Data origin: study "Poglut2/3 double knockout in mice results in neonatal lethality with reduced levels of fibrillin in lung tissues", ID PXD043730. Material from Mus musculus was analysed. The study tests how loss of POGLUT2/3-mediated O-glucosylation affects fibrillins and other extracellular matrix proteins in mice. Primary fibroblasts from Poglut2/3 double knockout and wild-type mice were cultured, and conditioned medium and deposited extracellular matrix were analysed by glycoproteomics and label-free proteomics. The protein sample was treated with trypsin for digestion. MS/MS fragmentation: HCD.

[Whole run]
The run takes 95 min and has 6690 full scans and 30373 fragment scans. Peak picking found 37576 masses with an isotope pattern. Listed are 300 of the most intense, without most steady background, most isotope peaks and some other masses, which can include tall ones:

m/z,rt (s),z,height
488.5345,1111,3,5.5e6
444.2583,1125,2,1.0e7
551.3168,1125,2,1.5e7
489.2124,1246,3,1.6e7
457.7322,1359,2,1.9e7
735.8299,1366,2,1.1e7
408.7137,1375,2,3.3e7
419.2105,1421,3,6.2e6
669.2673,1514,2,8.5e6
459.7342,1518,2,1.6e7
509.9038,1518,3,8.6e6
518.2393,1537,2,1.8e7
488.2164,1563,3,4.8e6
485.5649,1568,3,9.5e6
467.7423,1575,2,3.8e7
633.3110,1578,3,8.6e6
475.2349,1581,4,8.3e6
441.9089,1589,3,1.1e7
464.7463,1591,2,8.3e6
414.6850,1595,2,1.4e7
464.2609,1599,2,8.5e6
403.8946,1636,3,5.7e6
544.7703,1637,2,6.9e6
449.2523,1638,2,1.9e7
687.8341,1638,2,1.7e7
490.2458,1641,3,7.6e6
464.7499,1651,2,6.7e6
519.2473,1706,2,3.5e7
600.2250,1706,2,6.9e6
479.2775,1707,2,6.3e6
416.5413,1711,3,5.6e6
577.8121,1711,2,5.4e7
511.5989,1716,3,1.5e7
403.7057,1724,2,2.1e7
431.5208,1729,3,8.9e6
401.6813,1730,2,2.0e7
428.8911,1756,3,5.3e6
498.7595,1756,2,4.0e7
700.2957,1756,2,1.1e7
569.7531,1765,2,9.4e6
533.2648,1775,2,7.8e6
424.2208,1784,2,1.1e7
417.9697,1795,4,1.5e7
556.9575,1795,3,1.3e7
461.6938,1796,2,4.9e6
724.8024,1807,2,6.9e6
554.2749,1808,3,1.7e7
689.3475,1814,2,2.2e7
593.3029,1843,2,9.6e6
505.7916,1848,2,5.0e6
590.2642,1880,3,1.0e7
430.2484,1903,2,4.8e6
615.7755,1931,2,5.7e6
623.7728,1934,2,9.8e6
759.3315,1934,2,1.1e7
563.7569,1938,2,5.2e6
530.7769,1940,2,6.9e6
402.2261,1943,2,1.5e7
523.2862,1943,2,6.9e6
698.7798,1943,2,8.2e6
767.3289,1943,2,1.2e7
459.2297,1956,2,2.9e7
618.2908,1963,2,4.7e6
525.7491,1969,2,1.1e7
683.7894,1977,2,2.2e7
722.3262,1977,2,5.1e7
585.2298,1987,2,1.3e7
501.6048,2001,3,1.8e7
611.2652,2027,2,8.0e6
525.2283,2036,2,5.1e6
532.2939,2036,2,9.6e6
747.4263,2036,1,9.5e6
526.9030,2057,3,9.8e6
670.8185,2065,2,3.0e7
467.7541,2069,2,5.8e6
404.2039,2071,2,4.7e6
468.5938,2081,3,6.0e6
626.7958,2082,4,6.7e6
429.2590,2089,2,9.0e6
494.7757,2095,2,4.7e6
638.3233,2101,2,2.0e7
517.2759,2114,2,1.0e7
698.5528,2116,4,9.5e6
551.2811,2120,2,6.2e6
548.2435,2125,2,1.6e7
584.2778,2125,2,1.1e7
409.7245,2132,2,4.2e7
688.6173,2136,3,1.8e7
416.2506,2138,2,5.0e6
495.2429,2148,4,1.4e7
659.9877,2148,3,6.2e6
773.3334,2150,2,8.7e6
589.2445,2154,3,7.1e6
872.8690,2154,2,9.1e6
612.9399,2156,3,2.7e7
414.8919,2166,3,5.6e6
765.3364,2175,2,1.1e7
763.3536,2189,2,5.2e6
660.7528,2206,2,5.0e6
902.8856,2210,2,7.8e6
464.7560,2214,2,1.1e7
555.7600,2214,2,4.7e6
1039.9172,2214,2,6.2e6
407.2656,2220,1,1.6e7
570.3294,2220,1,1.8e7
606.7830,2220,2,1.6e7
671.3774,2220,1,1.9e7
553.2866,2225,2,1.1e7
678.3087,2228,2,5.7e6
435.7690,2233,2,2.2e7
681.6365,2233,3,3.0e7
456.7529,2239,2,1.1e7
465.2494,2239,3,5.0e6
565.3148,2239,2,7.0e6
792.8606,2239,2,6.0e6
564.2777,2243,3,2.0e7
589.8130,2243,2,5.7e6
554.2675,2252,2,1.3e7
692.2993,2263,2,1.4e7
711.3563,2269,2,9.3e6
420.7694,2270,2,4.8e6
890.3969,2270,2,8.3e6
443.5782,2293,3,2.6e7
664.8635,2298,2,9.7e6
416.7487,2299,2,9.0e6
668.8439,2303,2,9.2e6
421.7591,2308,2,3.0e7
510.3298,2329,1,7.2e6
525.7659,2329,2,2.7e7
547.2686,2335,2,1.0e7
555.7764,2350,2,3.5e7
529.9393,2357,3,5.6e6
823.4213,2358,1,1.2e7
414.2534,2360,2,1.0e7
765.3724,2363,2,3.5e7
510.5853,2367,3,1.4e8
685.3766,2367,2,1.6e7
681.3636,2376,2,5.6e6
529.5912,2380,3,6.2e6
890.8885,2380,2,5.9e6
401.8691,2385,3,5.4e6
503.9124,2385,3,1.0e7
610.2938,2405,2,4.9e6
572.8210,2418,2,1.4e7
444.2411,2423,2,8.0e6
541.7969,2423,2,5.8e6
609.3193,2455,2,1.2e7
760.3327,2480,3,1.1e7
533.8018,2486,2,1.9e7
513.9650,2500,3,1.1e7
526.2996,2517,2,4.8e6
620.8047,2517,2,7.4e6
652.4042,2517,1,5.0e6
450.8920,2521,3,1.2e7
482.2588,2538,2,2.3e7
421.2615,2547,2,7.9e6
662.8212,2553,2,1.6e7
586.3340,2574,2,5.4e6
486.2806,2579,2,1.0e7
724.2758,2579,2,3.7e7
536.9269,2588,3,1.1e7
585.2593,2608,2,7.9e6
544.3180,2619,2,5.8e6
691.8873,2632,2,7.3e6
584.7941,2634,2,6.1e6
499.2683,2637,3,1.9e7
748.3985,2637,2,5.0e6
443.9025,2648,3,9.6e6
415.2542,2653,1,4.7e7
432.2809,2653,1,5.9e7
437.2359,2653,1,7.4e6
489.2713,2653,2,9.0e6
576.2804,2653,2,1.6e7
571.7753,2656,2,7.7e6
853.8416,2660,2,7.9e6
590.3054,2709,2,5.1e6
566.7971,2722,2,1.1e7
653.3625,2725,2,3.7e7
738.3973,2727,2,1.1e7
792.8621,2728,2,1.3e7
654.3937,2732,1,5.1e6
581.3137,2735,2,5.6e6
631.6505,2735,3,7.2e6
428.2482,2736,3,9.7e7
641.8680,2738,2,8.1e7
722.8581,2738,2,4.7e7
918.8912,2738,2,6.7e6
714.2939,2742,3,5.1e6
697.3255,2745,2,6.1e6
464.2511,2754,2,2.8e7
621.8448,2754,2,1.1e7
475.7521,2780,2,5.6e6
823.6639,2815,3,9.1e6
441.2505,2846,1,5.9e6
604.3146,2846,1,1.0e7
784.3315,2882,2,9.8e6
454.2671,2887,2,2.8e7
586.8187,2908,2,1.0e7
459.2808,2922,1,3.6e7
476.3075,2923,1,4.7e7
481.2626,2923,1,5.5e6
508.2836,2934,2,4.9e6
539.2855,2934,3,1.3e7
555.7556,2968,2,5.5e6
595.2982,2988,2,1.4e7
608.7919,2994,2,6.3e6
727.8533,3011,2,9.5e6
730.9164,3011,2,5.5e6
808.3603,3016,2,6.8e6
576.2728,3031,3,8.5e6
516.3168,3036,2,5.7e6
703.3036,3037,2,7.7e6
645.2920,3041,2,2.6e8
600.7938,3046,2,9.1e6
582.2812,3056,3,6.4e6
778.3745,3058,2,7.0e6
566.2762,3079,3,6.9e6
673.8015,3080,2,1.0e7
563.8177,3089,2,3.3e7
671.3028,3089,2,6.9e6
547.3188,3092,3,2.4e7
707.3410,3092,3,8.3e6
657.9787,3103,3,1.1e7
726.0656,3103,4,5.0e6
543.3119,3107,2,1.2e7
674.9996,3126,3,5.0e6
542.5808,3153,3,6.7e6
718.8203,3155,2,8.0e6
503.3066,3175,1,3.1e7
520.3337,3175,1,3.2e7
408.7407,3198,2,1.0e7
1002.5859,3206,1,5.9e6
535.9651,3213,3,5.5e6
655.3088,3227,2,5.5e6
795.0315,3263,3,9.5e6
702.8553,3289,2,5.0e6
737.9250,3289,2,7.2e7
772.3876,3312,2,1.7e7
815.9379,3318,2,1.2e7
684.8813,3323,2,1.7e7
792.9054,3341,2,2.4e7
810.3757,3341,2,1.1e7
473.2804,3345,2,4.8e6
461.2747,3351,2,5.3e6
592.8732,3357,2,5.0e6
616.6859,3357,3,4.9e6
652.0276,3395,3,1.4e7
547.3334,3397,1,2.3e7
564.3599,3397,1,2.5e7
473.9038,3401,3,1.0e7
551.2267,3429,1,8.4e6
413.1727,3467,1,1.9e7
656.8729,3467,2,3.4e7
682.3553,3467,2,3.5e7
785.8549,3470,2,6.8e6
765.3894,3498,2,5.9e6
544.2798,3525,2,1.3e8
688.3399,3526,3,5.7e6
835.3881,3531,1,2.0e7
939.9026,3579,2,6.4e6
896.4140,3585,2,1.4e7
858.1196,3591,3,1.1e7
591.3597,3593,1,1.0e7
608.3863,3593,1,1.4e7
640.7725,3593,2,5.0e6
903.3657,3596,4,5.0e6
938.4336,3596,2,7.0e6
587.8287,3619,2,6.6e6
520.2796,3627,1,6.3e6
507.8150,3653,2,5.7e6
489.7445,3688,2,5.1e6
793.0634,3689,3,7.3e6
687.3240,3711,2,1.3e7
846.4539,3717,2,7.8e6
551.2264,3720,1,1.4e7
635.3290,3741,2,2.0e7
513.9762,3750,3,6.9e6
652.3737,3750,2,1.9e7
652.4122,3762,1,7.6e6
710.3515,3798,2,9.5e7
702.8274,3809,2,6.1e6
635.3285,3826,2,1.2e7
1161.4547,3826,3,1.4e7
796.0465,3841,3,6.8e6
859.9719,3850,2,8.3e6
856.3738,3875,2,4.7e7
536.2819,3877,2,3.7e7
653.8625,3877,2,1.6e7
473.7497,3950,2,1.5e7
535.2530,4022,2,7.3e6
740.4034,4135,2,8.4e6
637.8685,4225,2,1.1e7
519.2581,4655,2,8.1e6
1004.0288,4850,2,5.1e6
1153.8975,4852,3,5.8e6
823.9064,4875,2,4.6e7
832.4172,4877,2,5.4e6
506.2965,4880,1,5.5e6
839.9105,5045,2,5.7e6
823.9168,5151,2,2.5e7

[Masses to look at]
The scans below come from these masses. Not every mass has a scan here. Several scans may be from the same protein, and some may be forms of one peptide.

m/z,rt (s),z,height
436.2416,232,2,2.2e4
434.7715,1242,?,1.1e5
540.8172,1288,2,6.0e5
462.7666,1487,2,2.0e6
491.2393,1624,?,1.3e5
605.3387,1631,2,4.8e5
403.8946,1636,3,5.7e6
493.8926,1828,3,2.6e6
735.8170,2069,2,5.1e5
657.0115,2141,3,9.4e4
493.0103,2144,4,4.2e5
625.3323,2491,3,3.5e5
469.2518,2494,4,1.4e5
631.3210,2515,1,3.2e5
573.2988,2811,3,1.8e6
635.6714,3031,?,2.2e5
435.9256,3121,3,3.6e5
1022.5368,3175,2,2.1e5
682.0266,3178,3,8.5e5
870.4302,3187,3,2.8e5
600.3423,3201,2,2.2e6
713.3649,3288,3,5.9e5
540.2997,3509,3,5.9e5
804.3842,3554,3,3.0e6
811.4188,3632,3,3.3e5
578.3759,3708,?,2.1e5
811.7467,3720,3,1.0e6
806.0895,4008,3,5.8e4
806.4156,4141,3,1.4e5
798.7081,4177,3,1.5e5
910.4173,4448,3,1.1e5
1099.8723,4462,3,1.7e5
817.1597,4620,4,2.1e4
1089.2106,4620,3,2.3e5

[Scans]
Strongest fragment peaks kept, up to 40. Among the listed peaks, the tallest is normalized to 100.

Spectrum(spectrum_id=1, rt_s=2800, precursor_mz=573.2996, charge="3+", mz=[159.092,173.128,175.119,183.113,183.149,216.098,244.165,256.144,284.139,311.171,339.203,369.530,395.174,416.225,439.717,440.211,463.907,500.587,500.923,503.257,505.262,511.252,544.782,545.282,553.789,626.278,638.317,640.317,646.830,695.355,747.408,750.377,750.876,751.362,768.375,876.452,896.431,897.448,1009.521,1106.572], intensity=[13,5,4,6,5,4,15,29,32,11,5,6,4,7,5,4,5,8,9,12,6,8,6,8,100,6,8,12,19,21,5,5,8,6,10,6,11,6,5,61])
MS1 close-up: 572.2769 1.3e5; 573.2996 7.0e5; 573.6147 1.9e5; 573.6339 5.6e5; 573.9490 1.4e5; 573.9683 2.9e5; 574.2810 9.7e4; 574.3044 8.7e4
Peptide call: LSQPWPLQQHSGPSR
Confidence in the match: 0.99
Not ruled out: nothing close
Source protein: Latent-transforming growth factor beta-binding protein 2 (Ltbp2, O08999)
Assigned peaks: {"immonium W": 159.092, "a2+": 173.128, "y1+": 175.119, "b2-H2O+": 183.113, "internal SQ": 216.098, "internal PW-CO": 256.144, "internal PW": 284.139, "b3-H2O+": 311.171, "internal PLQ": 339.203, "y4+": 416.225, "y8-H2O++": 439.717, "y8-NH3++": 440.211, "y12+++": 463.907, "y5+": 503.257, "y9++": 505.262, "y10-H2O++": 544.782, "y10-H2O++ isotope": 545.282, "y10++": 553.789, "y11-NH3++": 638.317, "y6+": 640.317, "y11++": 646.830, "y12++": 695.355, "y13-NH3++": 750.876, "y7+": 768.375, "y8+": 896.431, "y9+": 1009.521, "y10+": 1106.572}

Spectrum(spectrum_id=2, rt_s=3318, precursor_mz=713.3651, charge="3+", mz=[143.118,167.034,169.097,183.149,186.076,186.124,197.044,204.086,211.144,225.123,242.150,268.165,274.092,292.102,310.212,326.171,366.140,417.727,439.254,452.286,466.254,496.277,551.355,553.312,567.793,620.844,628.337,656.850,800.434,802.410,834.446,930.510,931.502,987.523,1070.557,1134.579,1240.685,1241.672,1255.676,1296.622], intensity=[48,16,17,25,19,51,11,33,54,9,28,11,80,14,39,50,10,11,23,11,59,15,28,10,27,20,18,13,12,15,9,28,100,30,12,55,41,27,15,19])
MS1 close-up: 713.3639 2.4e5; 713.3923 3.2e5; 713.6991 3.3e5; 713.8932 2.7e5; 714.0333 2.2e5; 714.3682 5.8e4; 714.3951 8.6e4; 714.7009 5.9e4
Peptide call: not identified

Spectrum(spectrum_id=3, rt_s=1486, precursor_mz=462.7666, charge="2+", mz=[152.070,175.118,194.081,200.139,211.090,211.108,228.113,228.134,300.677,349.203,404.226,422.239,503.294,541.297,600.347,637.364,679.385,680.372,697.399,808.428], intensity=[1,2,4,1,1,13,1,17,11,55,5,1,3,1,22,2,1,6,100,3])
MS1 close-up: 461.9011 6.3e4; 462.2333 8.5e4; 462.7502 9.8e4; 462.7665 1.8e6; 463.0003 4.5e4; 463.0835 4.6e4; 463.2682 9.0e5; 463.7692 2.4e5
Peptide call: VQPPVQTR
Confidence in the match: 0.99
Not ruled out: nothing close
Source protein: Latent-transforming growth factor beta-binding protein 2 (Ltbp2, O08999)
Assigned peaks: {"y1+": 175.118, "a2+": 200.139, "b2-NH3+": 211.108, "b2+": 228.134, "y5++": 300.677, "y6++": 349.203, "y3+": 404.226, "b4+": 422.239, "y4+": 503.294, "y5+": 600.347, "y6-H2O+": 679.385, "y6-NH3+": 680.372, "y6+": 697.399, "y7-NH3+": 808.428}

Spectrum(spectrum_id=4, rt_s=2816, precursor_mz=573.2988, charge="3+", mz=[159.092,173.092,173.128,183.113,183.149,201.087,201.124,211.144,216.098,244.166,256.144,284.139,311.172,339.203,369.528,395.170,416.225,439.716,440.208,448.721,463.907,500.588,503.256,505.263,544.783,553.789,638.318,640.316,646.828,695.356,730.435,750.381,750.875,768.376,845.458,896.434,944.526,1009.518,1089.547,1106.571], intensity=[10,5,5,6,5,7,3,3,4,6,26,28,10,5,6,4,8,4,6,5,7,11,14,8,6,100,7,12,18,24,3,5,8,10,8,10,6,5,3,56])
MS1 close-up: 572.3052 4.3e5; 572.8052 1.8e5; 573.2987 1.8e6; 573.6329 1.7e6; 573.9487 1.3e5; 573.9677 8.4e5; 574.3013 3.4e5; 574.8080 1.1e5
The same precursor as scan 1 and at about the same time. The peaks in common include scan 1's y8+, y9+, y9++, y10+, y10++, y11++, y12++ and y12+++.
Peptide call: LSQPWPLQQHSGPSR
Confidence in the match: 0.99
Not ruled out: nothing close
Source protein: Latent-transforming growth factor beta-binding protein 2 (Ltbp2, O08999)
Assigned peaks: {"immonium W": 159.092, "a2+": 173.128, "b2-H2O+": 183.113, "internal PL-CO": 183.149, "b2+": 201.124, "internal PL": 211.144, "internal SQ": 216.098, "internal PW-CO": 256.144, "internal PW": 284.139, "b3-H2O+": 311.172, "internal PLQ": 339.203, "y4+": 416.225, "y8-H2O++": 439.716, "y8-NH3++": 440.208, "y8++": 448.721, "y12+++": 463.907, "y5+": 503.256, "y9++": 505.263, "y10-H2O++": 544.783, "y10++": 553.789, "y11-NH3++": 638.318, "y6+": 640.316, "y11++": 646.828, "y12++": 695.356, "y13-H2O++": 750.381, "y13-NH3++": 750.875, "y7+": 768.376, "y8+": 896.434, "y9+": 1009.518, "y10-NH3+": 1089.547, "y10+": 1106.571}

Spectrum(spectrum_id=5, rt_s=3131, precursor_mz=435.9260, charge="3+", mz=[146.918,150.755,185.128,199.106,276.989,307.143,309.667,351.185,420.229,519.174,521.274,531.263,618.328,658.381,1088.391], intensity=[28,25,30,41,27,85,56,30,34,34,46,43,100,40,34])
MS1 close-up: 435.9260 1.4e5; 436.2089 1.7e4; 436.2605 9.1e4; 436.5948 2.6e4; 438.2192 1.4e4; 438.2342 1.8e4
Peptide call: IKVVFTPTIC[+57.0215]K
Confidence in the match: 0.90
Not ruled out: nothing close
Source protein: Latent-transforming growth factor beta-binding protein 2 (Ltbp2, O08999)
Assigned peaks: {"internal TP": 199.106, "y2+": 307.143, "y5++": 309.667, "y6-H2O++": 351.185, "y3+": 420.229, "y4+": 521.274, "y5+": 618.328}

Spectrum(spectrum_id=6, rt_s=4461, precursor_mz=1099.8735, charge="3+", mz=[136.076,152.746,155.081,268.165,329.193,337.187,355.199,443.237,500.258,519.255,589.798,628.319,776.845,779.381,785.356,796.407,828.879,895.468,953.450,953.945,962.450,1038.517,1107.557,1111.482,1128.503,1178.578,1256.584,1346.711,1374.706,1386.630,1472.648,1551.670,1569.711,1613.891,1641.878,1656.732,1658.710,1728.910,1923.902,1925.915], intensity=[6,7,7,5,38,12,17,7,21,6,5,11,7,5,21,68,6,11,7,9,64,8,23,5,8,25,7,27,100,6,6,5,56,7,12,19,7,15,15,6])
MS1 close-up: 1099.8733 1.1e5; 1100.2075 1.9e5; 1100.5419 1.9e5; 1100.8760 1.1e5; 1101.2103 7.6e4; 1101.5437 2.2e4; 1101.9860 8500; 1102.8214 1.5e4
Peptide call: VYSLFREPDAPVPGLSPSEW[+31.9898]NQPAQGNPGR
Confidence in the match: 0.40
Not ruled out: nothing close
Source protein: a variant or close relative of Latent-transforming growth factor beta-binding protein 2 (Ltbp2, O08999), if the peptide is right
Assigned peaks: {"immonium Y": 136.076, "internal PG": 155.081, "internal APV": 268.165, "y3+": 329.193, "internal PGLS": 355.199, "y4+": 443.237, "y5+": 500.258, "b10++": 589.798, "y6+": 628.319, "y14-NH3++": 776.845, "y8-NH3+": 779.381, "y14++": 785.356, "y8+": 796.407, "y15++": 828.879, "b7+": 895.468, "y18-H2O++": 953.450, "y18-NH3++": 953.945, "y18++": 962.450, "y10+": 1038.517, "b9+": 1107.557, "b10+": 1178.578, "y11+": 1256.584, "a12+": 1346.711, "b12+": 1374.706, "y13+": 1472.648, "y14-H2O+": 1551.670, "y14+": 1569.711, "b15+": 1641.878, "y15+": 1656.732, "b16+": 1728.910, "y18+": 1923.902}

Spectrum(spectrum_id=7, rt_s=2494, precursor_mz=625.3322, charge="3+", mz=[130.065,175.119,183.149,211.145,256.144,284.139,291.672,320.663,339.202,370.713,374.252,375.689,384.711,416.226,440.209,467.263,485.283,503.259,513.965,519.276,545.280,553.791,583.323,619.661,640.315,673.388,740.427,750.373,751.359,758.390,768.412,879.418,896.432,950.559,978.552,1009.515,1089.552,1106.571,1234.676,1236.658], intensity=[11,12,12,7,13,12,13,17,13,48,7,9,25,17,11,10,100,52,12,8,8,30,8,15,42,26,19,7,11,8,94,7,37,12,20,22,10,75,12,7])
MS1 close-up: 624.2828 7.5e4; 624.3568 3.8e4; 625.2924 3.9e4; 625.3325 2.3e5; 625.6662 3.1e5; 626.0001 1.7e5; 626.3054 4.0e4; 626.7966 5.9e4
Compared with scan 1, this peptide measures about 156.10 Da heavier. Shared peaks include that scan's y1+, y4+, y5+, y6+, y8+, y9+, y10+ and y10++.
Peptide call: RLSQPWPLQQHSGPSR
Confidence in the match: 0.99
Not ruled out: nothing close
Source protein: Latent-transforming growth factor beta-binding protein 2 (Ltbp2, O08999)
Assigned peaks: {"y1+": 175.119, "internal PL-CO": 183.149, "internal PL": 211.145, "internal PW-CO": 256.144, "internal PW": 284.139, "b5++": 291.672, "y6++": 320.663, "internal PLQ": 339.202, "y7-H2O++": 375.689, "b6++": 384.711, "y4+": 416.226, "y8-NH3++": 440.209, "internal PLQQ": 467.263, "b4+": 485.283, "y5+": 503.259, "y10-NH3++": 545.280, "y10++": 553.791, "prec-NH3+++": 619.661, "y6+": 640.315, "y7-H2O+": 750.373, "b13++": 758.390, "b6+": 768.412, "y8+": 896.432, "a8+": 950.559, "b8+": 978.552, "y9+": 1009.515, "y10-NH3+": 1089.552, "y10+": 1106.571, "b10+": 1234.676}

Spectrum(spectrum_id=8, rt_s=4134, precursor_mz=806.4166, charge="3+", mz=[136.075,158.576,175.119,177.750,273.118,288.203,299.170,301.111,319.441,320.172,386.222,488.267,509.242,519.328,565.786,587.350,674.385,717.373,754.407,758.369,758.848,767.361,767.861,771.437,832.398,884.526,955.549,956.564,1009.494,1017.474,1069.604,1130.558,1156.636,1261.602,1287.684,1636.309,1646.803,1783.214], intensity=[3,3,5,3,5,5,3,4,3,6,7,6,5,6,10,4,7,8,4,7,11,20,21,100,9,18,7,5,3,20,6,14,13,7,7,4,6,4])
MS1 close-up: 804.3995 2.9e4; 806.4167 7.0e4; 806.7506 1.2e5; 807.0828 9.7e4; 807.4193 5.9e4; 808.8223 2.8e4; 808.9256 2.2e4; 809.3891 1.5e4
Peptide call: RYPATGAN[+0.9840]GQLMSNALPSGLELR
Confidence in the match: 0.98
Not ruled out: nothing close
Source protein: Latent-transforming growth factor beta-binding protein 2 (Ltbp2, O08999)
Assigned peaks: {"immonium Y": 136.075, "y1+": 175.119, "internal SNA": 273.118, "y2+": 288.203, "internal GQL": 299.170, "b2+": 320.172, "y7++": 386.222, "b4+": 488.267, "b10++": 509.242, "b11++": 565.786, "y5+": 587.350, "y6+": 674.385, "b7+": 717.373, "y7-NH3+": 754.407, "b15-NH3++": 758.848, "b15++": 767.361, "b15++ isotope": 767.861, "y7+": 771.437, "b8+": 832.398, "y8+": 884.526, "y9+": 955.549, "b10+": 1017.474, "y10+": 1069.604, "b11+": 1130.558, "y11+": 1156.636, "b12+": 1261.602, "y12+": 1287.684, "b16+": 1646.803}

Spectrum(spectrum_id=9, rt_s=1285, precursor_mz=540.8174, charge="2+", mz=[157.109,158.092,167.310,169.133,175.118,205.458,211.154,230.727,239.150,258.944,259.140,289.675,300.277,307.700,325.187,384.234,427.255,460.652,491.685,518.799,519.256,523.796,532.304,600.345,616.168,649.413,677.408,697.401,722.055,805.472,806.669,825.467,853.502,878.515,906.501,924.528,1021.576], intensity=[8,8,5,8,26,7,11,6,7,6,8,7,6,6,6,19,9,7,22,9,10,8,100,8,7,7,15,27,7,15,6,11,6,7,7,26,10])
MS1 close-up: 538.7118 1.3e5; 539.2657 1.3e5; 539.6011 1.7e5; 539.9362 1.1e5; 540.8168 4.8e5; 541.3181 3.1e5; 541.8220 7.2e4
Against scan 3, the neutral mass is about 156.10 Da heavier. Recurring here: scan 3's y1+, y5+ and y6+. Moved by the same mass: scan 3's b2+ to 384.234 (b3+ here).
Peptide call: RVQPPVQTR
Confidence in the match: 0.99
Not ruled out: nothing close
Source protein: Latent-transforming growth factor beta-binding protein 2 (Ltbp2, O08999)
Assigned peaks: {"y1-H2O+": 157.109, "y1-NH3+": 158.092, "y1+": 175.118, "b2-NH3+": 239.150, "y2-NH3+": 259.140, "b5++": 289.675, "internal VQP": 325.187, "b3+": 384.234, "prec-NH3++": 532.304, "y5+": 600.345, "a6+": 649.413, "b6+": 677.408, "y6+": 697.401, "b7+": 805.472, "y7+": 825.467, "a8+": 878.515, "b8+": 906.501, "y8+": 924.528}

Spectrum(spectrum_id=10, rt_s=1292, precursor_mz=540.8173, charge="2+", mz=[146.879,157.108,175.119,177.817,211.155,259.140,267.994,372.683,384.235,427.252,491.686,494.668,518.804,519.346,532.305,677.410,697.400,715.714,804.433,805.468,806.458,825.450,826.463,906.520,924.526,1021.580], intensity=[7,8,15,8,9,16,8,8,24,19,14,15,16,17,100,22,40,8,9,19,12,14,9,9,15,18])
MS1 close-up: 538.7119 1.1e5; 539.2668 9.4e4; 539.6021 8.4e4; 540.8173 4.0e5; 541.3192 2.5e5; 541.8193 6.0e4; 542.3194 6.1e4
Same precursor as scan 9 and at about the same time. Recurring here: that scan's b3+, b6+, b7+, b8+, y1+, y6+, y7+ and y8+.
Peptide call: RVQPPVQTR
Confidence in the match: 0.99
Not ruled out: nothing close
Source protein: Latent-transforming growth factor beta-binding protein 2 (Ltbp2, O08999)
Assigned peaks: {"y1-H2O+": 157.108, "y1+": 175.119, "y2-NH3+": 259.140, "b3+": 384.235, "prec-NH3++": 532.305, "b6+": 677.410, "y6+": 697.400, "b7+": 805.468, "y7+": 825.450, "b8+": 906.520, "y8+": 924.526}

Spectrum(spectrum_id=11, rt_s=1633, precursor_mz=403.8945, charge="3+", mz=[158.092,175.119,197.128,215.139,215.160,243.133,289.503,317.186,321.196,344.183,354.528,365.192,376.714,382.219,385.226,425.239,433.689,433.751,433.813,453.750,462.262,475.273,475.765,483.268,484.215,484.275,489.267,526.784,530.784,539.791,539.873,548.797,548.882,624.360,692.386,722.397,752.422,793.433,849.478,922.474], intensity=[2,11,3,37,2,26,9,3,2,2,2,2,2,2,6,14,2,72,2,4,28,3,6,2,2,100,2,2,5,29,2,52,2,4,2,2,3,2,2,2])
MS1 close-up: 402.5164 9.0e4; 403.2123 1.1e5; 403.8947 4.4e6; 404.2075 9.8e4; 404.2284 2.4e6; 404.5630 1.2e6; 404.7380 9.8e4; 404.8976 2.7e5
Peptide call: LETPQRPAAAR
Confidence in the match: 0.99
Not ruled out: nothing close
Source protein: Latent-transforming growth factor beta-binding protein 2 (Ltbp2, O08999)
Assigned peaks: {"y1-NH3+": 158.092, "y1+": 175.119, "a2+": 215.139, "b2+": 243.133, "y8+++": 289.503, "y6++": 321.196, "b3+": 344.183, "y7-NH3++": 376.714, "internal PQR": 382.219, "y7++": 385.226, "y8-NH3++": 425.239, "y8++": 433.751, "y9-H2O++": 475.273, "y9-NH3++": 475.765, "internal TPQR": 483.268, "y9++": 484.275, "y10-H2O++": 539.791, "y10++": 548.797, "y6-NH3+": 624.360, "y7-NH3+": 752.422}

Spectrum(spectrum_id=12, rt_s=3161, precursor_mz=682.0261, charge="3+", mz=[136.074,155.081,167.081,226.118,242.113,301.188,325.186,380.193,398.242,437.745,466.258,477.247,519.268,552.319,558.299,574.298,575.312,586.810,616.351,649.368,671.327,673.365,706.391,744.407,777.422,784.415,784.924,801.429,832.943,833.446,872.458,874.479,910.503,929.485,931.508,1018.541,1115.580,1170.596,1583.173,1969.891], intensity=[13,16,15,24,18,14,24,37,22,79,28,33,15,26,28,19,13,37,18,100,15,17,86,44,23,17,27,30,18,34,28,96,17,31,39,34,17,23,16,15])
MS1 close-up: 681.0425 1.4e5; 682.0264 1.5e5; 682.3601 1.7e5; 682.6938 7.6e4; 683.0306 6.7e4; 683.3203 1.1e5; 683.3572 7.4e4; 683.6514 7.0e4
Peptide call: AGPPGPPGLQGPSGPAGPPGPPGK
Confidence in the match: 0.99
Not ruled out: nothing close
Source protein: EMILIN-1 (Emilin1, Q99K41)
Assigned peaks: {"internal GP": 155.081, "b3+": 226.118, "internal GPS": 242.113, "y3+": 301.188, "y7++": 325.186, "b5+": 380.193, "y4+": 398.242, "y10++": 437.745, "y11++": 466.258, "b6+": 477.247, "y6+": 552.319, "y13++": 558.299, "b7+": 574.298, "y14++": 586.810, "y7+": 649.368, "y8+": 706.391, "b9+": 744.407, "y9+": 777.422, "y18++": 784.415, "y19++": 832.943, "y19++ isotope": 833.446, "b10+": 872.458, "y10+": 874.479, "b11+": 929.485, "y11+": 931.508, "y12+": 1018.541, "y13+": 1115.580, "b14+": 1170.596}

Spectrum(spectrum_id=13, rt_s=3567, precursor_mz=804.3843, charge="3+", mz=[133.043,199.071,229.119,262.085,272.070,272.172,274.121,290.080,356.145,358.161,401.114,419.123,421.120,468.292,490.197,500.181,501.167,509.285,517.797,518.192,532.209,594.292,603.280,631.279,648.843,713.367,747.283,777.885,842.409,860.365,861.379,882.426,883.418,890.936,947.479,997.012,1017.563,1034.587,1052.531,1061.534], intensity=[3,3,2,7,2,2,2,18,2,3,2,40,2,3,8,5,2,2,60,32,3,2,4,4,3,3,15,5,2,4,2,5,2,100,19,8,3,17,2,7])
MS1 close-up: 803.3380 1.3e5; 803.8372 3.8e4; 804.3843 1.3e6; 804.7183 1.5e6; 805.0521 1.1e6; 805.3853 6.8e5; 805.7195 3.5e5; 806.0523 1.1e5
Peptide call: C[+57.0215]EEVIPEEEFDPQNARPVPR
Confidence in the match: 0.99
Not ruled out: nothing close
Source protein: Latent-transforming growth factor beta-binding protein 2 (Ltbp2, O08999)
Assigned peaks: {"a1+": 133.043, "internal EV": 229.119, "a2+": 262.085, "b2-H2O+": 272.070, "y2+": 272.172, "b2+": 290.080, "internal PEE": 356.145, "internal EEV": 358.161, "b3-H2O+": 401.114, "b3+": 419.123, "y4+": 468.292, "a4+": 490.197, "b4-H2O+": 500.181, "y9-NH3++": 509.285, "y9++": 517.797, "b4+": 518.192, "a5+": 603.280, "b5+": 631.279, "y11++": 648.843, "y12++": 713.367, "internal PEEEFD": 747.283, "y13++": 777.885, "y14++": 842.409, "y15-NH3++": 882.426, "y15++": 890.936, "y16++": 947.479, "y17++": 997.012, "y9-NH3+": 1017.563, "y9+": 1034.587, "y18-H2O++": 1052.531, "y18++": 1061.534}

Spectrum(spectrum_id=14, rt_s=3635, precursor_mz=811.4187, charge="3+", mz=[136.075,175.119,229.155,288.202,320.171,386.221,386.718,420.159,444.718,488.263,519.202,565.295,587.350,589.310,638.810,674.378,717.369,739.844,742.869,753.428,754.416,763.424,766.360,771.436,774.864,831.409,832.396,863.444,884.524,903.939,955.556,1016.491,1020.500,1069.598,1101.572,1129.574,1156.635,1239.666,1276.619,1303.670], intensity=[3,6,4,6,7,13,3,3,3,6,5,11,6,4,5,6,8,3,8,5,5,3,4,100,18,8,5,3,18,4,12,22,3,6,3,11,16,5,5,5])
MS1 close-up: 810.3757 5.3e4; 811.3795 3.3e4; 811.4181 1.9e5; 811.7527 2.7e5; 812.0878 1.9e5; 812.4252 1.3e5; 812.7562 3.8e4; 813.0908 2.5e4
Compared with scan 8, this peptide measures about 15.01 Da heavier. Recurring here: that scan's y5+, y6+, y7+, y7++, y8+, y9+, y10+ and y11+. Moved by the same mass, divided by the ion's charge: scan 8's b12+ to 1276.619, b15++ to 774.864.
Peptide call: RYPATGANGQLM[+15.9949]SNALPSGLELR
Confidence in the match: 0.99
Not ruled out: nothing close
Source protein: Latent-transforming growth factor beta-binding protein 2 (Ltbp2, O08999)
Assigned peaks: {"immonium Y": 136.075, "y1+": 175.119, "y2+": 288.202, "b2+": 320.171, "y7++": 386.221, "b9++": 444.718, "b4+": 488.263, "b11++": 565.295, "y5+": 587.350, "b5+": 589.310, "b12++": 638.810, "y6+": 674.378, "b7+": 717.369, "y7-H2O+": 753.428, "y7-NH3+": 754.416, "b15-NH3++": 766.360, "y7+": 771.436, "b15++": 774.864, "b8+": 831.409, "y8+": 884.524, "y9+": 955.556, "b10+": 1016.491, "y10+": 1069.598, "b11+": 1129.574, "y11+": 1156.635, "y12-CH4SO+": 1239.666, "b12+": 1276.619, "y12+": 1303.670}

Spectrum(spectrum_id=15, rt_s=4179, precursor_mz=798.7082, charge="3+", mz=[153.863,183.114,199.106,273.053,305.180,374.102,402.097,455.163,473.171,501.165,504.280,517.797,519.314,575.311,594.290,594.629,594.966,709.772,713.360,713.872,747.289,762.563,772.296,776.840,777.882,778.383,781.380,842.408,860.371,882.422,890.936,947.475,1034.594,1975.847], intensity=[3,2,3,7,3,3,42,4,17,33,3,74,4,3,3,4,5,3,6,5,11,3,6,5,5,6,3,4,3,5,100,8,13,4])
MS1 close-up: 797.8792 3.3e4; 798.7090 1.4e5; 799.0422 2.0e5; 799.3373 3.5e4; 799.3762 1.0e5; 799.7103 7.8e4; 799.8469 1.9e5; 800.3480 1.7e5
Peptide call: C[+39.9949]EEVIPEEEFDPQNARPVPR
Confidence in the match: 0.40
Not ruled out: nothing close
Source protein: Latent-transforming growth factor beta-binding protein 2 (Ltbp2, O08999), if the peptide is right
Assigned peaks: {"b2+": 273.053, "a3+": 374.102, "b3+": 402.097, "a4+": 473.171, "b4+": 501.165, "y9++": 517.797, "y10++": 575.311, "y12++": 713.360, "internal PEEEFD": 747.289, "y13++": 777.882, "y13++ isotope": 778.383, "y14++": 842.408, "y15-NH3++": 882.422, "y15++": 890.936, "y16++": 947.475, "y9+": 1034.594}

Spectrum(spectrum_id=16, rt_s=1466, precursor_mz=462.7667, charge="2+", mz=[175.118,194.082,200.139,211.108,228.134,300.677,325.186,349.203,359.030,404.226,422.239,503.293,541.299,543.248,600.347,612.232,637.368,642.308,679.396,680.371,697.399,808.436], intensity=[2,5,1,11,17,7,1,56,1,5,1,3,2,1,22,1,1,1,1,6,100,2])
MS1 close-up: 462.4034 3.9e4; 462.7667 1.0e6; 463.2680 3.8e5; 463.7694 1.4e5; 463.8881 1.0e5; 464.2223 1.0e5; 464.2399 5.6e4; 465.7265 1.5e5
Same precursor as scan 3 and at about the same time. Shared peaks include that scan's b4+, y1+, y3+, y4+, y5+, y5++, y6+ and y6++.
Peptide call: VQPPVQTR
Confidence in the match: 0.99
Not ruled out: nothing close
Source protein: Latent-transforming growth factor beta-binding protein 2 (Ltbp2, O08999)
Assigned peaks: {"y1+": 175.118, "a2+": 200.139, "b2-NH3+": 211.108, "b2+": 228.134, "y5++": 300.677, "b3+": 325.186, "y6++": 349.203, "y3+": 404.226, "b4+": 422.239, "y4+": 503.293, "y5+": 600.347, "y6-NH3+": 680.371, "y6+": 697.399, "y7-NH3+": 808.436}

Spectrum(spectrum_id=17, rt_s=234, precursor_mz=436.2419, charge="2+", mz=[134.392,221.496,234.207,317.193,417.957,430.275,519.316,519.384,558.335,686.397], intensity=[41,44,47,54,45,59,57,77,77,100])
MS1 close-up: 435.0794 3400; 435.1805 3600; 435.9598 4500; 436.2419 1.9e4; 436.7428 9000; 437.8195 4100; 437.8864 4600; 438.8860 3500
Peptide call: GQQQIAAR
Confidence in the match: 0.99
Not ruled out: nothing close
Source protein: Latent-transforming growth factor beta-binding protein 2 (Ltbp2, O08999)
Assigned peaks: {"y3+": 317.193, "y4+": 430.275, "y5+": 558.335, "y6+": 686.397}

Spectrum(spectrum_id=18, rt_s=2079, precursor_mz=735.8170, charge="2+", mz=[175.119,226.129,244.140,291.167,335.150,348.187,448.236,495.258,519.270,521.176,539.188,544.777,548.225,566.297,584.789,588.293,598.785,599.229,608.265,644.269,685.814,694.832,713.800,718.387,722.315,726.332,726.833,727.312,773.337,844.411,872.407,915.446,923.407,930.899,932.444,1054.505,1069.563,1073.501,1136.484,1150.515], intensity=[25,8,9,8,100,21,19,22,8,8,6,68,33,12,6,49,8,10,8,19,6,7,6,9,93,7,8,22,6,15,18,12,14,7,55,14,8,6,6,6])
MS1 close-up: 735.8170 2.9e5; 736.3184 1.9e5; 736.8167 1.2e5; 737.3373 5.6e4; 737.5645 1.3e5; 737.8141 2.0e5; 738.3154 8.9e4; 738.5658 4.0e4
Peptide call: GSC[+57.0215]SRPQVC[+47.9847]IC[+57.0215]R
Confidence in the match: 0.90
Not ruled out: nothing close
Source protein: Latent-transforming growth factor beta-binding protein 2 (Ltbp2, O08999)
Assigned peaks: {"y1+": 175.119, "y2+": 335.150, "y3+": 448.236, "b5+": 548.225, "y4+": 599.229, "b7+": 773.337, "a8+": 844.411, "b8+": 872.407, "y7+": 923.407, "b10+": 1136.484}

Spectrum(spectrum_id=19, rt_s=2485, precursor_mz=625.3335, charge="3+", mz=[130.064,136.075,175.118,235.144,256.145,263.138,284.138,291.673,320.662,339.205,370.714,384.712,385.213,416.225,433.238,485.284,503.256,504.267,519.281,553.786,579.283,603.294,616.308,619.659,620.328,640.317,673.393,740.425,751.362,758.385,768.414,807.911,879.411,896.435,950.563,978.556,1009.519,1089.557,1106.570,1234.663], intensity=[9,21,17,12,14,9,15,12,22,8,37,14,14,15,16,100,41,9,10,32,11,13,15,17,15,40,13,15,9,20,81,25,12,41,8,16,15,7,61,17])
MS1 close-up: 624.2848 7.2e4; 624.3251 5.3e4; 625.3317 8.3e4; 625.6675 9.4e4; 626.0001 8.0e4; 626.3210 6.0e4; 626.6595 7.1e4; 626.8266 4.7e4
The same precursor as scan 7 and at about the same time. The peaks in common include scan 7's y4+, y5+, y6+, y6++, y8+, y9+, y10+ and y10++.
Peptide call: RLSQPWPLQQHSGPSR
Confidence in the match: 0.99
Not ruled out: nothing close
Source protein: Latent-transforming growth factor beta-binding protein 2 (Ltbp2, O08999)
Assigned peaks: {"y1+": 175.118, "internal PW-CO": 256.145, "internal PW": 284.138, "b5++": 291.673, "y6++": 320.662, "internal PLQ": 339.205, "b6++": 384.712, "b6++ isotope": 385.213, "y4+": 416.225, "b7++": 433.238, "b4+": 485.284, "y5+": 503.256, "y10++": 553.786, "prec-NH3+++": 619.659, "y6+": 640.317, "a6+": 740.425, "b6+": 768.414, "y8-NH3+": 879.411, "y8+": 896.435, "a8+": 950.563, "b8+": 978.556, "y9+": 1009.519, "y10+": 1106.570, "b10+": 1234.663}

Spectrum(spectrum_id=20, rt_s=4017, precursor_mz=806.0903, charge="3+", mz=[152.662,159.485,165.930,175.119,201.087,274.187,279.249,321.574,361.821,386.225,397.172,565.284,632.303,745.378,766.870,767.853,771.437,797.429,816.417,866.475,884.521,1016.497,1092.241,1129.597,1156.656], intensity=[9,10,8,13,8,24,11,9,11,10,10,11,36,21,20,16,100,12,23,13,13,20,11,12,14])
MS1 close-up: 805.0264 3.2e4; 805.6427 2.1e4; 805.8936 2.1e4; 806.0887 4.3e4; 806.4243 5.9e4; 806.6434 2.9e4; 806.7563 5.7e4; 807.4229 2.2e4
Against scan 8, the neutral mass is about 0.98 Da lighter. Shared peaks include scan 8's y1+, y7+, y7++ and y8+. Moved by the same mass, divided by the ion's charge: scan 8's b10+ to 1016.497, b11+ to 1129.597, b11++ to 565.284, b15++ to 766.870.
Peptide call: RYPATGANGQLMSNALPSGLELR
Confidence in the match: 0.60
Not ruled out: nothing close
Source protein: Latent-transforming growth factor beta-binding protein 2 (Ltbp2, O08999), if the peptide is right
Assigned peaks: {"y1+": 175.119, "y7++": 386.225, "b11++": 565.284, "b15++": 766.870, "y7+": 771.437, "y8+": 884.521, "b10+": 1016.497, "b11+": 1129.597}

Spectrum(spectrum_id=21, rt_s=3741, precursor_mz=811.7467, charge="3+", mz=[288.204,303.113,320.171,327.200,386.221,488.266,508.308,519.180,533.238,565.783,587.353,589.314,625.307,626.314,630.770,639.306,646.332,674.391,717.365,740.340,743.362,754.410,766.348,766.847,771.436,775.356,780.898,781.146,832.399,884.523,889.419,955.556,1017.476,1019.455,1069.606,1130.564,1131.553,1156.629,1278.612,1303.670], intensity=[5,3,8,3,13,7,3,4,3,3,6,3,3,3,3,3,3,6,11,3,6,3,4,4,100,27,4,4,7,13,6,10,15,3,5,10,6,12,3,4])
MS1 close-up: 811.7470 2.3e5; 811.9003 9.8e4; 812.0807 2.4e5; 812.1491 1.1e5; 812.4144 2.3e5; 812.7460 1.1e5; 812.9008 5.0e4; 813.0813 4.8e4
Against scan 14, the neutral mass is about 0.98 Da heavier. Shared peaks include that scan's y6+, y7+, y7++, y8+, y9+, y10+, y11+ and y12+. Moved by the same mass, divided by the ion's charge: scan 14's b8+ to 832.399, b10+ to 1017.476, b11+ to 1130.564, b11++ to 565.783, b12++ to 639.306.
Peptide call: RYPATGAN[+0.9840]GQLM[+15.9949]SNALPSGLELR
Confidence in the match: 0.99
Not ruled out: nothing close
Source protein: Latent-transforming growth factor beta-binding protein 2 (Ltbp2, O08999)
Assigned peaks: {"y2+": 288.204, "b2+": 320.171, "y7++": 386.221, "b4+": 488.266, "b11++": 565.783, "y5+": 587.353, "b5+": 589.314, "b12++": 639.306, "b6+": 646.332, "y6+": 674.391, "b7+": 717.365, "y7-NH3+": 754.410, "b15-H2O++": 766.348, "b15-NH3++": 766.847, "y7+": 771.436, "b15++": 775.356, "b8+": 832.399, "y8+": 884.523, "b9+": 889.419, "y9+": 955.556, "b10+": 1017.476, "y10+": 1069.606, "b11+": 1130.564, "y11+": 1156.629, "y12+": 1303.670}

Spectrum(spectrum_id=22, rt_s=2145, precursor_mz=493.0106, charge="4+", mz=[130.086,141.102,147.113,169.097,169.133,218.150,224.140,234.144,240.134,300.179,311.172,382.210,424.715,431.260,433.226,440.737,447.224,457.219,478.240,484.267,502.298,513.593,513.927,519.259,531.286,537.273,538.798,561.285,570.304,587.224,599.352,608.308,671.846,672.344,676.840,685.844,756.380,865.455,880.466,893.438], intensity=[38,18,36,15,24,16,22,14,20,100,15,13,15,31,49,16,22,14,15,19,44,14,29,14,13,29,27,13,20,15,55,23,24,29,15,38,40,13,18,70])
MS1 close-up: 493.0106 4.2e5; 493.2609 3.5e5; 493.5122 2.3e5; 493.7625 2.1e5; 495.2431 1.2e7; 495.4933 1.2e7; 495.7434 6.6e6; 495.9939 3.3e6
Peptide call: DANRLWHPVGSHPAAAAAK
Confidence in the match: 0.99
Not ruled out: nothing close
Source protein: Latent-transforming growth factor beta-binding protein 2 (Ltbp2, O08999)
Assigned peaks: {"y1-NH3+": 130.086, "internal PA-CO": 141.102, "y1+": 147.113, "internal PA": 169.097, "y2+": 218.150, "internal PAA": 240.134, "y7++": 300.179, "internal PAAA": 311.172, "internal PAAAA": 382.210, "y5+": 431.260, "y10++": 440.737, "b7++": 447.224, "b4+": 457.219, "internal PVGSH": 478.240, "y6+": 502.298, "b14+++": 513.593, "b15+++": 537.273, "y12++": 538.798, "b5+": 570.304, "y7+": 599.352, "b18+++": 608.308, "b12-H2O++": 676.840, "b12++": 685.844, "b6+": 756.380, "y10+": 880.466, "b7+": 893.438}

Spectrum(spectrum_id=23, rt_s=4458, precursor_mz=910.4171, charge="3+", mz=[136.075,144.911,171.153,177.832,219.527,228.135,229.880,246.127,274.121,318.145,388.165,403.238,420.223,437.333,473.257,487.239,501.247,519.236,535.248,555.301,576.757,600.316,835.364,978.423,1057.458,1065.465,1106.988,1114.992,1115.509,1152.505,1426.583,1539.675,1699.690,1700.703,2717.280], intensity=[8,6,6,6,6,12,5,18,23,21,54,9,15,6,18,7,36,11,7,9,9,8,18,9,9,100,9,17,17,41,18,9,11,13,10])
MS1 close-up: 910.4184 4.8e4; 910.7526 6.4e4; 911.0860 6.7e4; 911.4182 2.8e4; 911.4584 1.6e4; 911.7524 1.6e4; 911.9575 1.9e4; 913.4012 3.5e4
Peptide call: C[+57.0215]LNIVPGYIC[+57.0215]LC[+57.0215]NPGYHYDASSR
Confidence in the match: 0.99
Not ruled out: nothing close
Source protein: a variant or close relative of Latent-transforming growth factor beta-binding protein 2 (Ltbp2, O08999)
Assigned peaks: {"immonium Y": 136.075, "internal LN": 228.135, "a2+": 246.127, "b2+": 274.121, "internal PGY": 318.145, "b3+": 388.165, "y4+": 420.223, "a4+": 473.257, "b4+": 501.247, "y5+": 535.248, "y10++": 576.757, "b5+": 600.316, "y7+": 835.364, "y18++": 1065.465, "y19++": 1114.992, "y10+": 1152.505, "y12+": 1426.583, "y13+": 1539.675, "y14+": 1699.690, "y14+ isotope": 1700.703}

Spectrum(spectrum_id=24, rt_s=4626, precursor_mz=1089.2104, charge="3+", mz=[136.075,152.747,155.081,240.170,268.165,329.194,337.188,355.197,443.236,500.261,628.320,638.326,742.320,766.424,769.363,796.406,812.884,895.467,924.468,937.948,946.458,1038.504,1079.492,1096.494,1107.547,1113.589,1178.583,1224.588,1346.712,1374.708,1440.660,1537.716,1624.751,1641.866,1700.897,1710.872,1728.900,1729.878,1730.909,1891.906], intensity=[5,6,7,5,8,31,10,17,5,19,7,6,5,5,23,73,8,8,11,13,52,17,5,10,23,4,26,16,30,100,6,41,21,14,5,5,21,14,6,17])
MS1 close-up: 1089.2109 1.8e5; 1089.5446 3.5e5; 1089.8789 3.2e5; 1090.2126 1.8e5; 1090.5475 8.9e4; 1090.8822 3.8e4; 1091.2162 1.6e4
Peptide call: VYSLFREPDAPVPGLSPSEWNQPAQGNPGR
Confidence in the match: 0.99
Not ruled out: nothing close
Source protein: a variant or close relative of Latent-transforming growth factor beta-binding protein 2 (Ltbp2, O08999)
Assigned peaks: {"immonium Y": 136.075, "internal PG": 155.081, "internal APV": 268.165, "y3+": 329.194, "internal PGLS": 355.197, "y4+": 443.236, "y5+": 500.261, "y6+": 628.320, "b11++": 638.326, "internal PSEWNQ": 742.320, "b6+": 766.424, "y14++": 769.363, "y8+": 796.406, "y15++": 812.884, "b7+": 895.467, "y9+": 924.468, "y18-NH3++": 937.948, "y18++": 946.458, "y10+": 1038.504, "b9+": 1107.547, "b10+": 1178.583, "y11+": 1224.588, "a12+": 1346.712, "b12+": 1374.708, "y13+": 1440.660, "y14+": 1537.716, "y15+": 1624.751, "b15+": 1641.866, "a16+": 1700.897, "b16-H2O+": 1710.872, "b16+": 1728.900, "y18+": 1891.906}

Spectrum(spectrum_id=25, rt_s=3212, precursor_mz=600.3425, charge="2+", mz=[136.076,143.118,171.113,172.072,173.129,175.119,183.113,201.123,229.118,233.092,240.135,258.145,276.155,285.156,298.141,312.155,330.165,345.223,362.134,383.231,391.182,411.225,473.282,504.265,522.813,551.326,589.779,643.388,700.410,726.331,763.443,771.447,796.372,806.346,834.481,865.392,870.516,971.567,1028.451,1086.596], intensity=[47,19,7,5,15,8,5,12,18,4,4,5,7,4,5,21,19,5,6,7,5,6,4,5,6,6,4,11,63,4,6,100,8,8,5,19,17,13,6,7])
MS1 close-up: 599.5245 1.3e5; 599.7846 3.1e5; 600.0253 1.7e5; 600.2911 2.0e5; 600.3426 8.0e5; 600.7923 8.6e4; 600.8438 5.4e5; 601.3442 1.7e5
Peptide call: LDTVAGGLQGLR
Confidence in the match: 0.99
Not ruled out: nothing close
Source protein: EMILIN-1 (Emilin1, Q99K41)
Assigned peaks: {"internal VA-CO": 143.118, "internal VA": 171.113, "y1+": 175.119, "a2+": 201.123, "b2+": 229.118, "internal VAGG": 285.156, "b3-H2O+": 312.155, "b3+": 330.165, "y3+": 345.223, "b4-H2O+": 411.225, "y4+": 473.282, "y6+": 643.388, "y7+": 700.410, "y8+": 771.447, "y9+": 870.516, "y10+": 971.567, "y11+": 1086.596}

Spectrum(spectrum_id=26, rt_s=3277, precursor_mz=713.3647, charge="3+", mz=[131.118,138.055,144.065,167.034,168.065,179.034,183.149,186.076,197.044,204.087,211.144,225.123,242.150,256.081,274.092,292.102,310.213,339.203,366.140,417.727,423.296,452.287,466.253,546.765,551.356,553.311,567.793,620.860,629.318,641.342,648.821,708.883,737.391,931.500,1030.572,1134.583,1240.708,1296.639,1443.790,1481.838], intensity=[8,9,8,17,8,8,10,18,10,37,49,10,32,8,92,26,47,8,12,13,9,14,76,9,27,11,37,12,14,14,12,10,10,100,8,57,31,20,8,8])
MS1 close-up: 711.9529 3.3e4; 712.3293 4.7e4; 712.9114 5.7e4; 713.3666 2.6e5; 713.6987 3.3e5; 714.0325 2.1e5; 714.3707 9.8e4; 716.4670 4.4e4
Peptide call: IQPLVPPPSPPPSR and O-linked sugar of composition HexNAc1Hex1NeuAc1 (+656.228 Da), position not fixed by the fragments
Confidence in the match: 0.90
Not ruled out: nothing close
Source protein: Latent-transforming growth factor beta-binding protein 2 (Ltbp2, O08999)
Assigned peaks: {"HexNAc fragment": 138.055, "HexNAc fragment": 144.065, "HexNAc-2H2O": 168.065, "internal PL-CO": 183.149, "HexNAc-H2O": 186.076, "HexNAc": 204.087, "internal PL": 211.144, "b2-NH3+": 225.123, "b2+": 242.150, "NeuAc-H2O": 274.092, "NeuAc": 292.102, "internal PLV": 310.213, "b3+": 339.203, "HexHexNAc": 366.140, "y8++": 417.727, "b4+": 452.287, "y9++": 466.253, "b5+": 551.356, "y5+": 553.311, "y12++": 620.860, "y7+": 737.391, "y9+": 931.500, "y10+": 1030.572, "y12+": 1240.708, "Y0+": 1481.838}

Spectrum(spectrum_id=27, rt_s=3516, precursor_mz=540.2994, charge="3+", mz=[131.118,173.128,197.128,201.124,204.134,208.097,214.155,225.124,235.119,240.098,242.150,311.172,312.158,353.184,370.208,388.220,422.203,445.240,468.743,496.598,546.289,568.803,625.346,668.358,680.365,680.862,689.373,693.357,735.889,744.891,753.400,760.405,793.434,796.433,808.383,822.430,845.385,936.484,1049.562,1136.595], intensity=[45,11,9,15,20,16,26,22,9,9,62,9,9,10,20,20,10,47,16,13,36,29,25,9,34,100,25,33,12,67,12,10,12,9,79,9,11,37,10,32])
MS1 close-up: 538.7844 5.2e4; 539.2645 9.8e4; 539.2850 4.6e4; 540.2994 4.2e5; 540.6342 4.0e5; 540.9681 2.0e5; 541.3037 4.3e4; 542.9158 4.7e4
Peptide call: LQQLSLKDFTGPSGK
Confidence in the match: 0.99
Not ruled out: nothing close
Source protein: EMILIN-1 (Emilin1, Q99K41)
Assigned peaks: {"internal LS-CO": 173.128, "internal LS": 201.124, "y2+": 204.134, "a2+": 214.155, "b2-NH3+": 225.124, "b2+": 242.150, "b3-NH3+": 353.184, "b3+": 370.208, "y4+": 388.220, "y5+": 445.240, "y9++": 468.743, "y6+": 546.289, "y11++": 568.803, "y12++": 625.346, "y13-H2O++": 680.365, "y13-NH3++": 680.862, "y13++": 689.373, "y7+": 693.357, "y14-NH3++": 744.891, "y14++": 753.400, "y8+": 808.383, "y9+": 936.484, "y10+": 1049.562, "y11+": 1136.595}

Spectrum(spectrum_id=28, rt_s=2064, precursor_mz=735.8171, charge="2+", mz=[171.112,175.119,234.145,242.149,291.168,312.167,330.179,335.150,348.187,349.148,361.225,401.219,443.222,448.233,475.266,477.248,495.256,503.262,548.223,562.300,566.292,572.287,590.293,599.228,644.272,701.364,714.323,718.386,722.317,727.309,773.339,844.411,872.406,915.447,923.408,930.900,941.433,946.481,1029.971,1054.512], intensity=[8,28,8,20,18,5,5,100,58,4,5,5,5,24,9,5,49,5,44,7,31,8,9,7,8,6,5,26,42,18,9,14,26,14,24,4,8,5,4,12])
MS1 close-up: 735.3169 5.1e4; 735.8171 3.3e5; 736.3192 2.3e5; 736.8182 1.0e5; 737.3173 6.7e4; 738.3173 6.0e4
Same precursor as scan 18 and at about the same time. The peaks in common include scan 18's b5+, b7+, b8+, y1+, y2+, y3+, y4+ and y7+.
Peptide call: GSC[+57.0215]SRPQVC[+47.9847]IC[+57.0215]R
Confidence in the match: 0.90
Not ruled out: nothing close
Source protein: Latent-transforming growth factor beta-binding protein 2 (Ltbp2, O08999)
Assigned peaks: {"y1+": 175.119, "y2+": 335.150, "y3+": 448.233, "b5+": 548.223, "y4+": 599.228, "prec-NH3++": 727.309, "b7+": 773.339, "a8+": 844.411, "b8+": 872.406, "y7+": 923.408}

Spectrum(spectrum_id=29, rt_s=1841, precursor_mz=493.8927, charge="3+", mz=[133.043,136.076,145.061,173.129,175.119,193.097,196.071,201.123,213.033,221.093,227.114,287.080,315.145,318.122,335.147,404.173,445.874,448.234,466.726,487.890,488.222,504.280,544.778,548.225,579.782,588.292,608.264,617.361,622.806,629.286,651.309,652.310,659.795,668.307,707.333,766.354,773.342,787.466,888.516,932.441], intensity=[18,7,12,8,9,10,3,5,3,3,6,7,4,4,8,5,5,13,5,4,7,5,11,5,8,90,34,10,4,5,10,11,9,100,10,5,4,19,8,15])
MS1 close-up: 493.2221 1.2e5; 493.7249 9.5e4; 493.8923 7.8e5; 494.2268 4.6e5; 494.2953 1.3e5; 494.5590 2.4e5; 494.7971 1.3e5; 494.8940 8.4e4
Relative to scan 28, the neutral mass is about 9.04 Da heavier. The peaks in common include that scan's b5+, b7+, y1+, y2+ and y3+. Shifted by that mass: scan 28's y4+ to 608.264, y7+ to 932.441.
Peptide call: GSC[+57.0215]SRPQVC[+57.0215]IC[+57.0215]R
Confidence in the match: 0.99
Not ruled out: nothing close
Source protein: Latent-transforming growth factor beta-binding protein 2 (Ltbp2, O08999)
Assigned peaks: {"immonium C(cam)": 133.043, "b2+": 145.061, "y1+": 175.119, "b3-H2O+": 287.080, "y2-NH3+": 318.122, "y2+": 335.147, "internal C[+57.0215]SR": 404.173, "y10+++": 445.874, "y3+": 448.234, "y7++": 466.726, "prec-H2O+++": 487.890, "prec-NH3+++": 488.222, "y8++": 544.778, "b5+": 548.225, "y9-NH3++": 579.782, "y9++": 588.292, "y4+": 608.264, "y10-NH3++": 659.795, "y10++": 668.307, "y5+": 707.333, "b7+": 773.342, "y7+": 932.441}

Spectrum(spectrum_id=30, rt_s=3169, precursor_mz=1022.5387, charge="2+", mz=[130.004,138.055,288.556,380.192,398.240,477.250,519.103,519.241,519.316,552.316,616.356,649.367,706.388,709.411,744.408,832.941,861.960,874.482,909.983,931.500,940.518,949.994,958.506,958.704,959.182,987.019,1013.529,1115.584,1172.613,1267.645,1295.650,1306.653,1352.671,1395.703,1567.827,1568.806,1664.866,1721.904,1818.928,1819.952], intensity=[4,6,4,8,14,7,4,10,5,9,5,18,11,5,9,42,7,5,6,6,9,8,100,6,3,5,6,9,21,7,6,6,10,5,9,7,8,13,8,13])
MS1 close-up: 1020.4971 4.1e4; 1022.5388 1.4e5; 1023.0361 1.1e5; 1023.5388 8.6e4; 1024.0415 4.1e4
Same neutral mass as scan 12, in a different charge state and at about the same time. The peaks in common include that scan's y4+, y6+, y7+, y8+, y10+, y11+, y13+ and y19++.
Peptide call: AGPPGPPGLQGPSGPAGPPGPPGK
Confidence in the match: 0.99
Not ruled out: nothing close
Source protein: EMILIN-1 (Emilin1, Q99K41)
Assigned peaks: {"b5+": 380.192, "y4+": 398.240, "b6+": 477.250, "y6+": 552.316, "y7+": 649.367, "y8+": 706.388, "b9+": 744.408, "y19++": 832.941, "y10+": 874.482, "y21++": 909.983, "y11+": 931.500, "y22-NH3++": 949.994, "y22++": 958.506, "y23++": 987.019, "prec-H2O++": 1013.529, "y13+": 1115.584, "y14+": 1172.613, "b15+": 1267.645, "b17+": 1395.703, "y18+": 1567.827, "y19+": 1664.866, "y20+": 1721.904}

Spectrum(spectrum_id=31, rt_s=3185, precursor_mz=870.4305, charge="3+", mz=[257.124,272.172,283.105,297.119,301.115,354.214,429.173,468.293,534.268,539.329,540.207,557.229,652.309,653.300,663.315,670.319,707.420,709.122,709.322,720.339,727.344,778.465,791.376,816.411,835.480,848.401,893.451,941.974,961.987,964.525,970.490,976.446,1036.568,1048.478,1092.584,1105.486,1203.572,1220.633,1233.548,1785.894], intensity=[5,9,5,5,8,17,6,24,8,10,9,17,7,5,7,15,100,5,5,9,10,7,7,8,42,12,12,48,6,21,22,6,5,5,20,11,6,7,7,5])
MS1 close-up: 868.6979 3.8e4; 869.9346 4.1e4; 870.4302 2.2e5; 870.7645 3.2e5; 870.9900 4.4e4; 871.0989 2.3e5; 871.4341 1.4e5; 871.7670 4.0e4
Peptide call: DGQQGAIGPPGPQGEQGAEGAPAAPVPR
Confidence in the match: 0.99
Not ruled out: nothing close
Source protein: EMILIN-1 (Emilin1, Q99K41)
Assigned peaks: {"internal QQ": 257.124, "y2+": 272.172, "b3-H2O+": 283.105, "b3+": 301.115, "y7++": 354.214, "b4+": 429.173, "y4+": 468.293, "internal PPGPQG": 534.268, "y5+": 539.329, "b6-NH3+": 540.207, "b6+": 557.229, "b7-H2O+": 652.309, "b7-NH3+": 653.300, "b7+": 670.319, "y7+": 707.420, "b8-H2O+": 709.322, "b8+": 727.344, "y8+": 778.465, "y17++": 816.411, "y9+": 835.480, "y19++": 893.451, "y20++": 941.974, "y21-NH3++": 961.987, "y10+": 964.525, "y21++": 970.490, "y12+": 1092.584, "b13+": 1203.572, "y13+": 1220.633, "y19+": 1785.894}

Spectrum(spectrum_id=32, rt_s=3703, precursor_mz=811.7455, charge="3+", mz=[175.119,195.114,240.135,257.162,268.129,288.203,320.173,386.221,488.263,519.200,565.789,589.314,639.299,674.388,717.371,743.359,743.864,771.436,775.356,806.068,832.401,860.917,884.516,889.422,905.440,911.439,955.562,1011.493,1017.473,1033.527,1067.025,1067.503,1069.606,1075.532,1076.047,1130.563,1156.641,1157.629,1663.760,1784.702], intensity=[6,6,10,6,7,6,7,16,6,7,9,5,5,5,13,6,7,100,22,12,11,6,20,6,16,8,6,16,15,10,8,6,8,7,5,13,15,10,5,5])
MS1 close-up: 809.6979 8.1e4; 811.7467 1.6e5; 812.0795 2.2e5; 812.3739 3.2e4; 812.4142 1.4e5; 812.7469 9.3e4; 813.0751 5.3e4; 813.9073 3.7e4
Same precursor as scan 21. Shared peaks include that scan's y2+, y6+, y7+, y7++, y8+, y9+, y10+ and y11+.
Peptide call: RYPATGAN[+0.9840]GQLM[+15.9949]SNALPSGLELR
Confidence in the match: 0.99
Not ruled out: nothing close
Source protein: Latent-transforming growth factor beta-binding protein 2 (Ltbp2, O08999)
Assigned peaks: {"y1+": 175.119, "y2+": 288.203, "b2+": 320.173, "y7++": 386.221, "b4+": 488.263, "b11++": 565.789, "b5+": 589.314, "b12++": 639.299, "y6+": 674.388, "b7+": 717.371, "y7+": 771.436, "b15++": 775.356, "prec-NH3+++": 806.068, "b8+": 832.401, "y8+": 884.516, "b9+": 889.422, "y9+": 955.562, "b10+": 1017.473, "y10+": 1069.606, "b11+": 1130.563, "y11+": 1156.641}

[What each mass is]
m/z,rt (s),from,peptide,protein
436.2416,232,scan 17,GQQQIAAR,Ltbp2
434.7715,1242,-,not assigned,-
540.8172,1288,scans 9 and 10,RVQPPVQTR,Ltbp2
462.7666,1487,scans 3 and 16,VQPPVQTR,Ltbp2
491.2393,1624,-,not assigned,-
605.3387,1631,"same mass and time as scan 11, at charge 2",LETPQRPAAAR,Ltbp2
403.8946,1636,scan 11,LETPQRPAAAR,Ltbp2
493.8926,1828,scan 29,GSC[+57.0215]SRPQVC[+57.0215]IC[+57.0215]R,Ltbp2
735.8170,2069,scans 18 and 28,GSC[+57.0215]SRPQVC[+47.9847]IC[+57.0215]R,Ltbp2
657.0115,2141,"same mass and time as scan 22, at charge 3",DANRLWHPVGSHPAAAAAK,Ltbp2
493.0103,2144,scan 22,DANRLWHPVGSHPAAAAAK,Ltbp2
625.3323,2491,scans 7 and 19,RLSQPWPLQQHSGPSR,Ltbp2
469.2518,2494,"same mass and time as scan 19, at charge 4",RLSQPWPLQQHSGPSR,Ltbp2
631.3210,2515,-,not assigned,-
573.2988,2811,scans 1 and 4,LSQPWPLQQHSGPSR,Ltbp2
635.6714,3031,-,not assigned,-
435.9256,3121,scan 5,IKVVFTPTIC[+57.0215]K,Ltbp2
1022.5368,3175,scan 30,AGPPGPPGLQGPSGPAGPPGPPGK,Emilin1
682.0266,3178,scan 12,AGPPGPPGLQGPSGPAGPPGPPGK,Emilin1
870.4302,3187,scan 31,DGQQGAIGPPGPQGEQGAEGAPAAPVPR,Emilin1
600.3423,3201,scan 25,LDTVAGGLQGLR,Emilin1
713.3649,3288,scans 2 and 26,"IQPLVPPPSPPPSR and O-linked sugar of composition HexNAc1Hex1NeuAc1 (+656.228 Da), position not fixed by the fragments",Ltbp2
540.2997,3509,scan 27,LQQLSLKDFTGPSGK,Emilin1
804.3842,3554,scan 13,C[+57.0215]EEVIPEEEFDPQNARPVPR,Ltbp2
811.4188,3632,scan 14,RYPATGANGQLM[+15.9949]SNALPSGLELR,Ltbp2
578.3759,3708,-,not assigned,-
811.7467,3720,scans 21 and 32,RYPATGAN[+0.9840]GQLM[+15.9949]SNALPSGLELR,Ltbp2
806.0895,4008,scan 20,RYPATGANGQLMSNALPSGLELR (uncertain),"Ltbp2, if the peptide is right"
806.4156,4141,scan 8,RYPATGAN[+0.9840]GQLMSNALPSGLELR,Ltbp2
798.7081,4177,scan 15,C[+39.9949]EEVIPEEEFDPQNARPVPR (only a guess),"Ltbp2, if the peptide is right"
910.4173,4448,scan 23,C[+57.0215]LNIVPGYIC[+57.0215]LC[+57.0215]NPGYHYDASSR,a variant or close relative of Ltbp2
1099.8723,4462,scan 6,VYSLFREPDAPVPGLSPSEW[+31.9898]NQPAQGNPGR (only a guess),"a variant or close relative of Ltbp2, if the peptide is right"
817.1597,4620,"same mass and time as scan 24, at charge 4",VYSLFREPDAPVPGLSPSEWNQPAQGNPGR,a variant or close relative of Ltbp2
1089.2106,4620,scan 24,VYSLFREPDAPVPGLSPSEWNQPAQGNPGR,a variant or close relative of Ltbp2

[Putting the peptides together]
- Scans 1, 3, 4, 5, 7, 8, 9, 10, 11, 13, 14, 16, 17, 18, 19, 21, 22, 23, 24, 26, 28, 29 and 32: 14 peptides of Latent-transforming growth factor beta-binding protein 2 (Ltbp2, O08999) or of its close relatives. Scans 6, 15 and 20 may belong here too.
- Scans 12, 25, 27, 30 and 31: 4 peptides of EMILIN-1 (Emilin1, Q99K41). These scans cover residues 738-749 and 805-871 of its 1017 residues.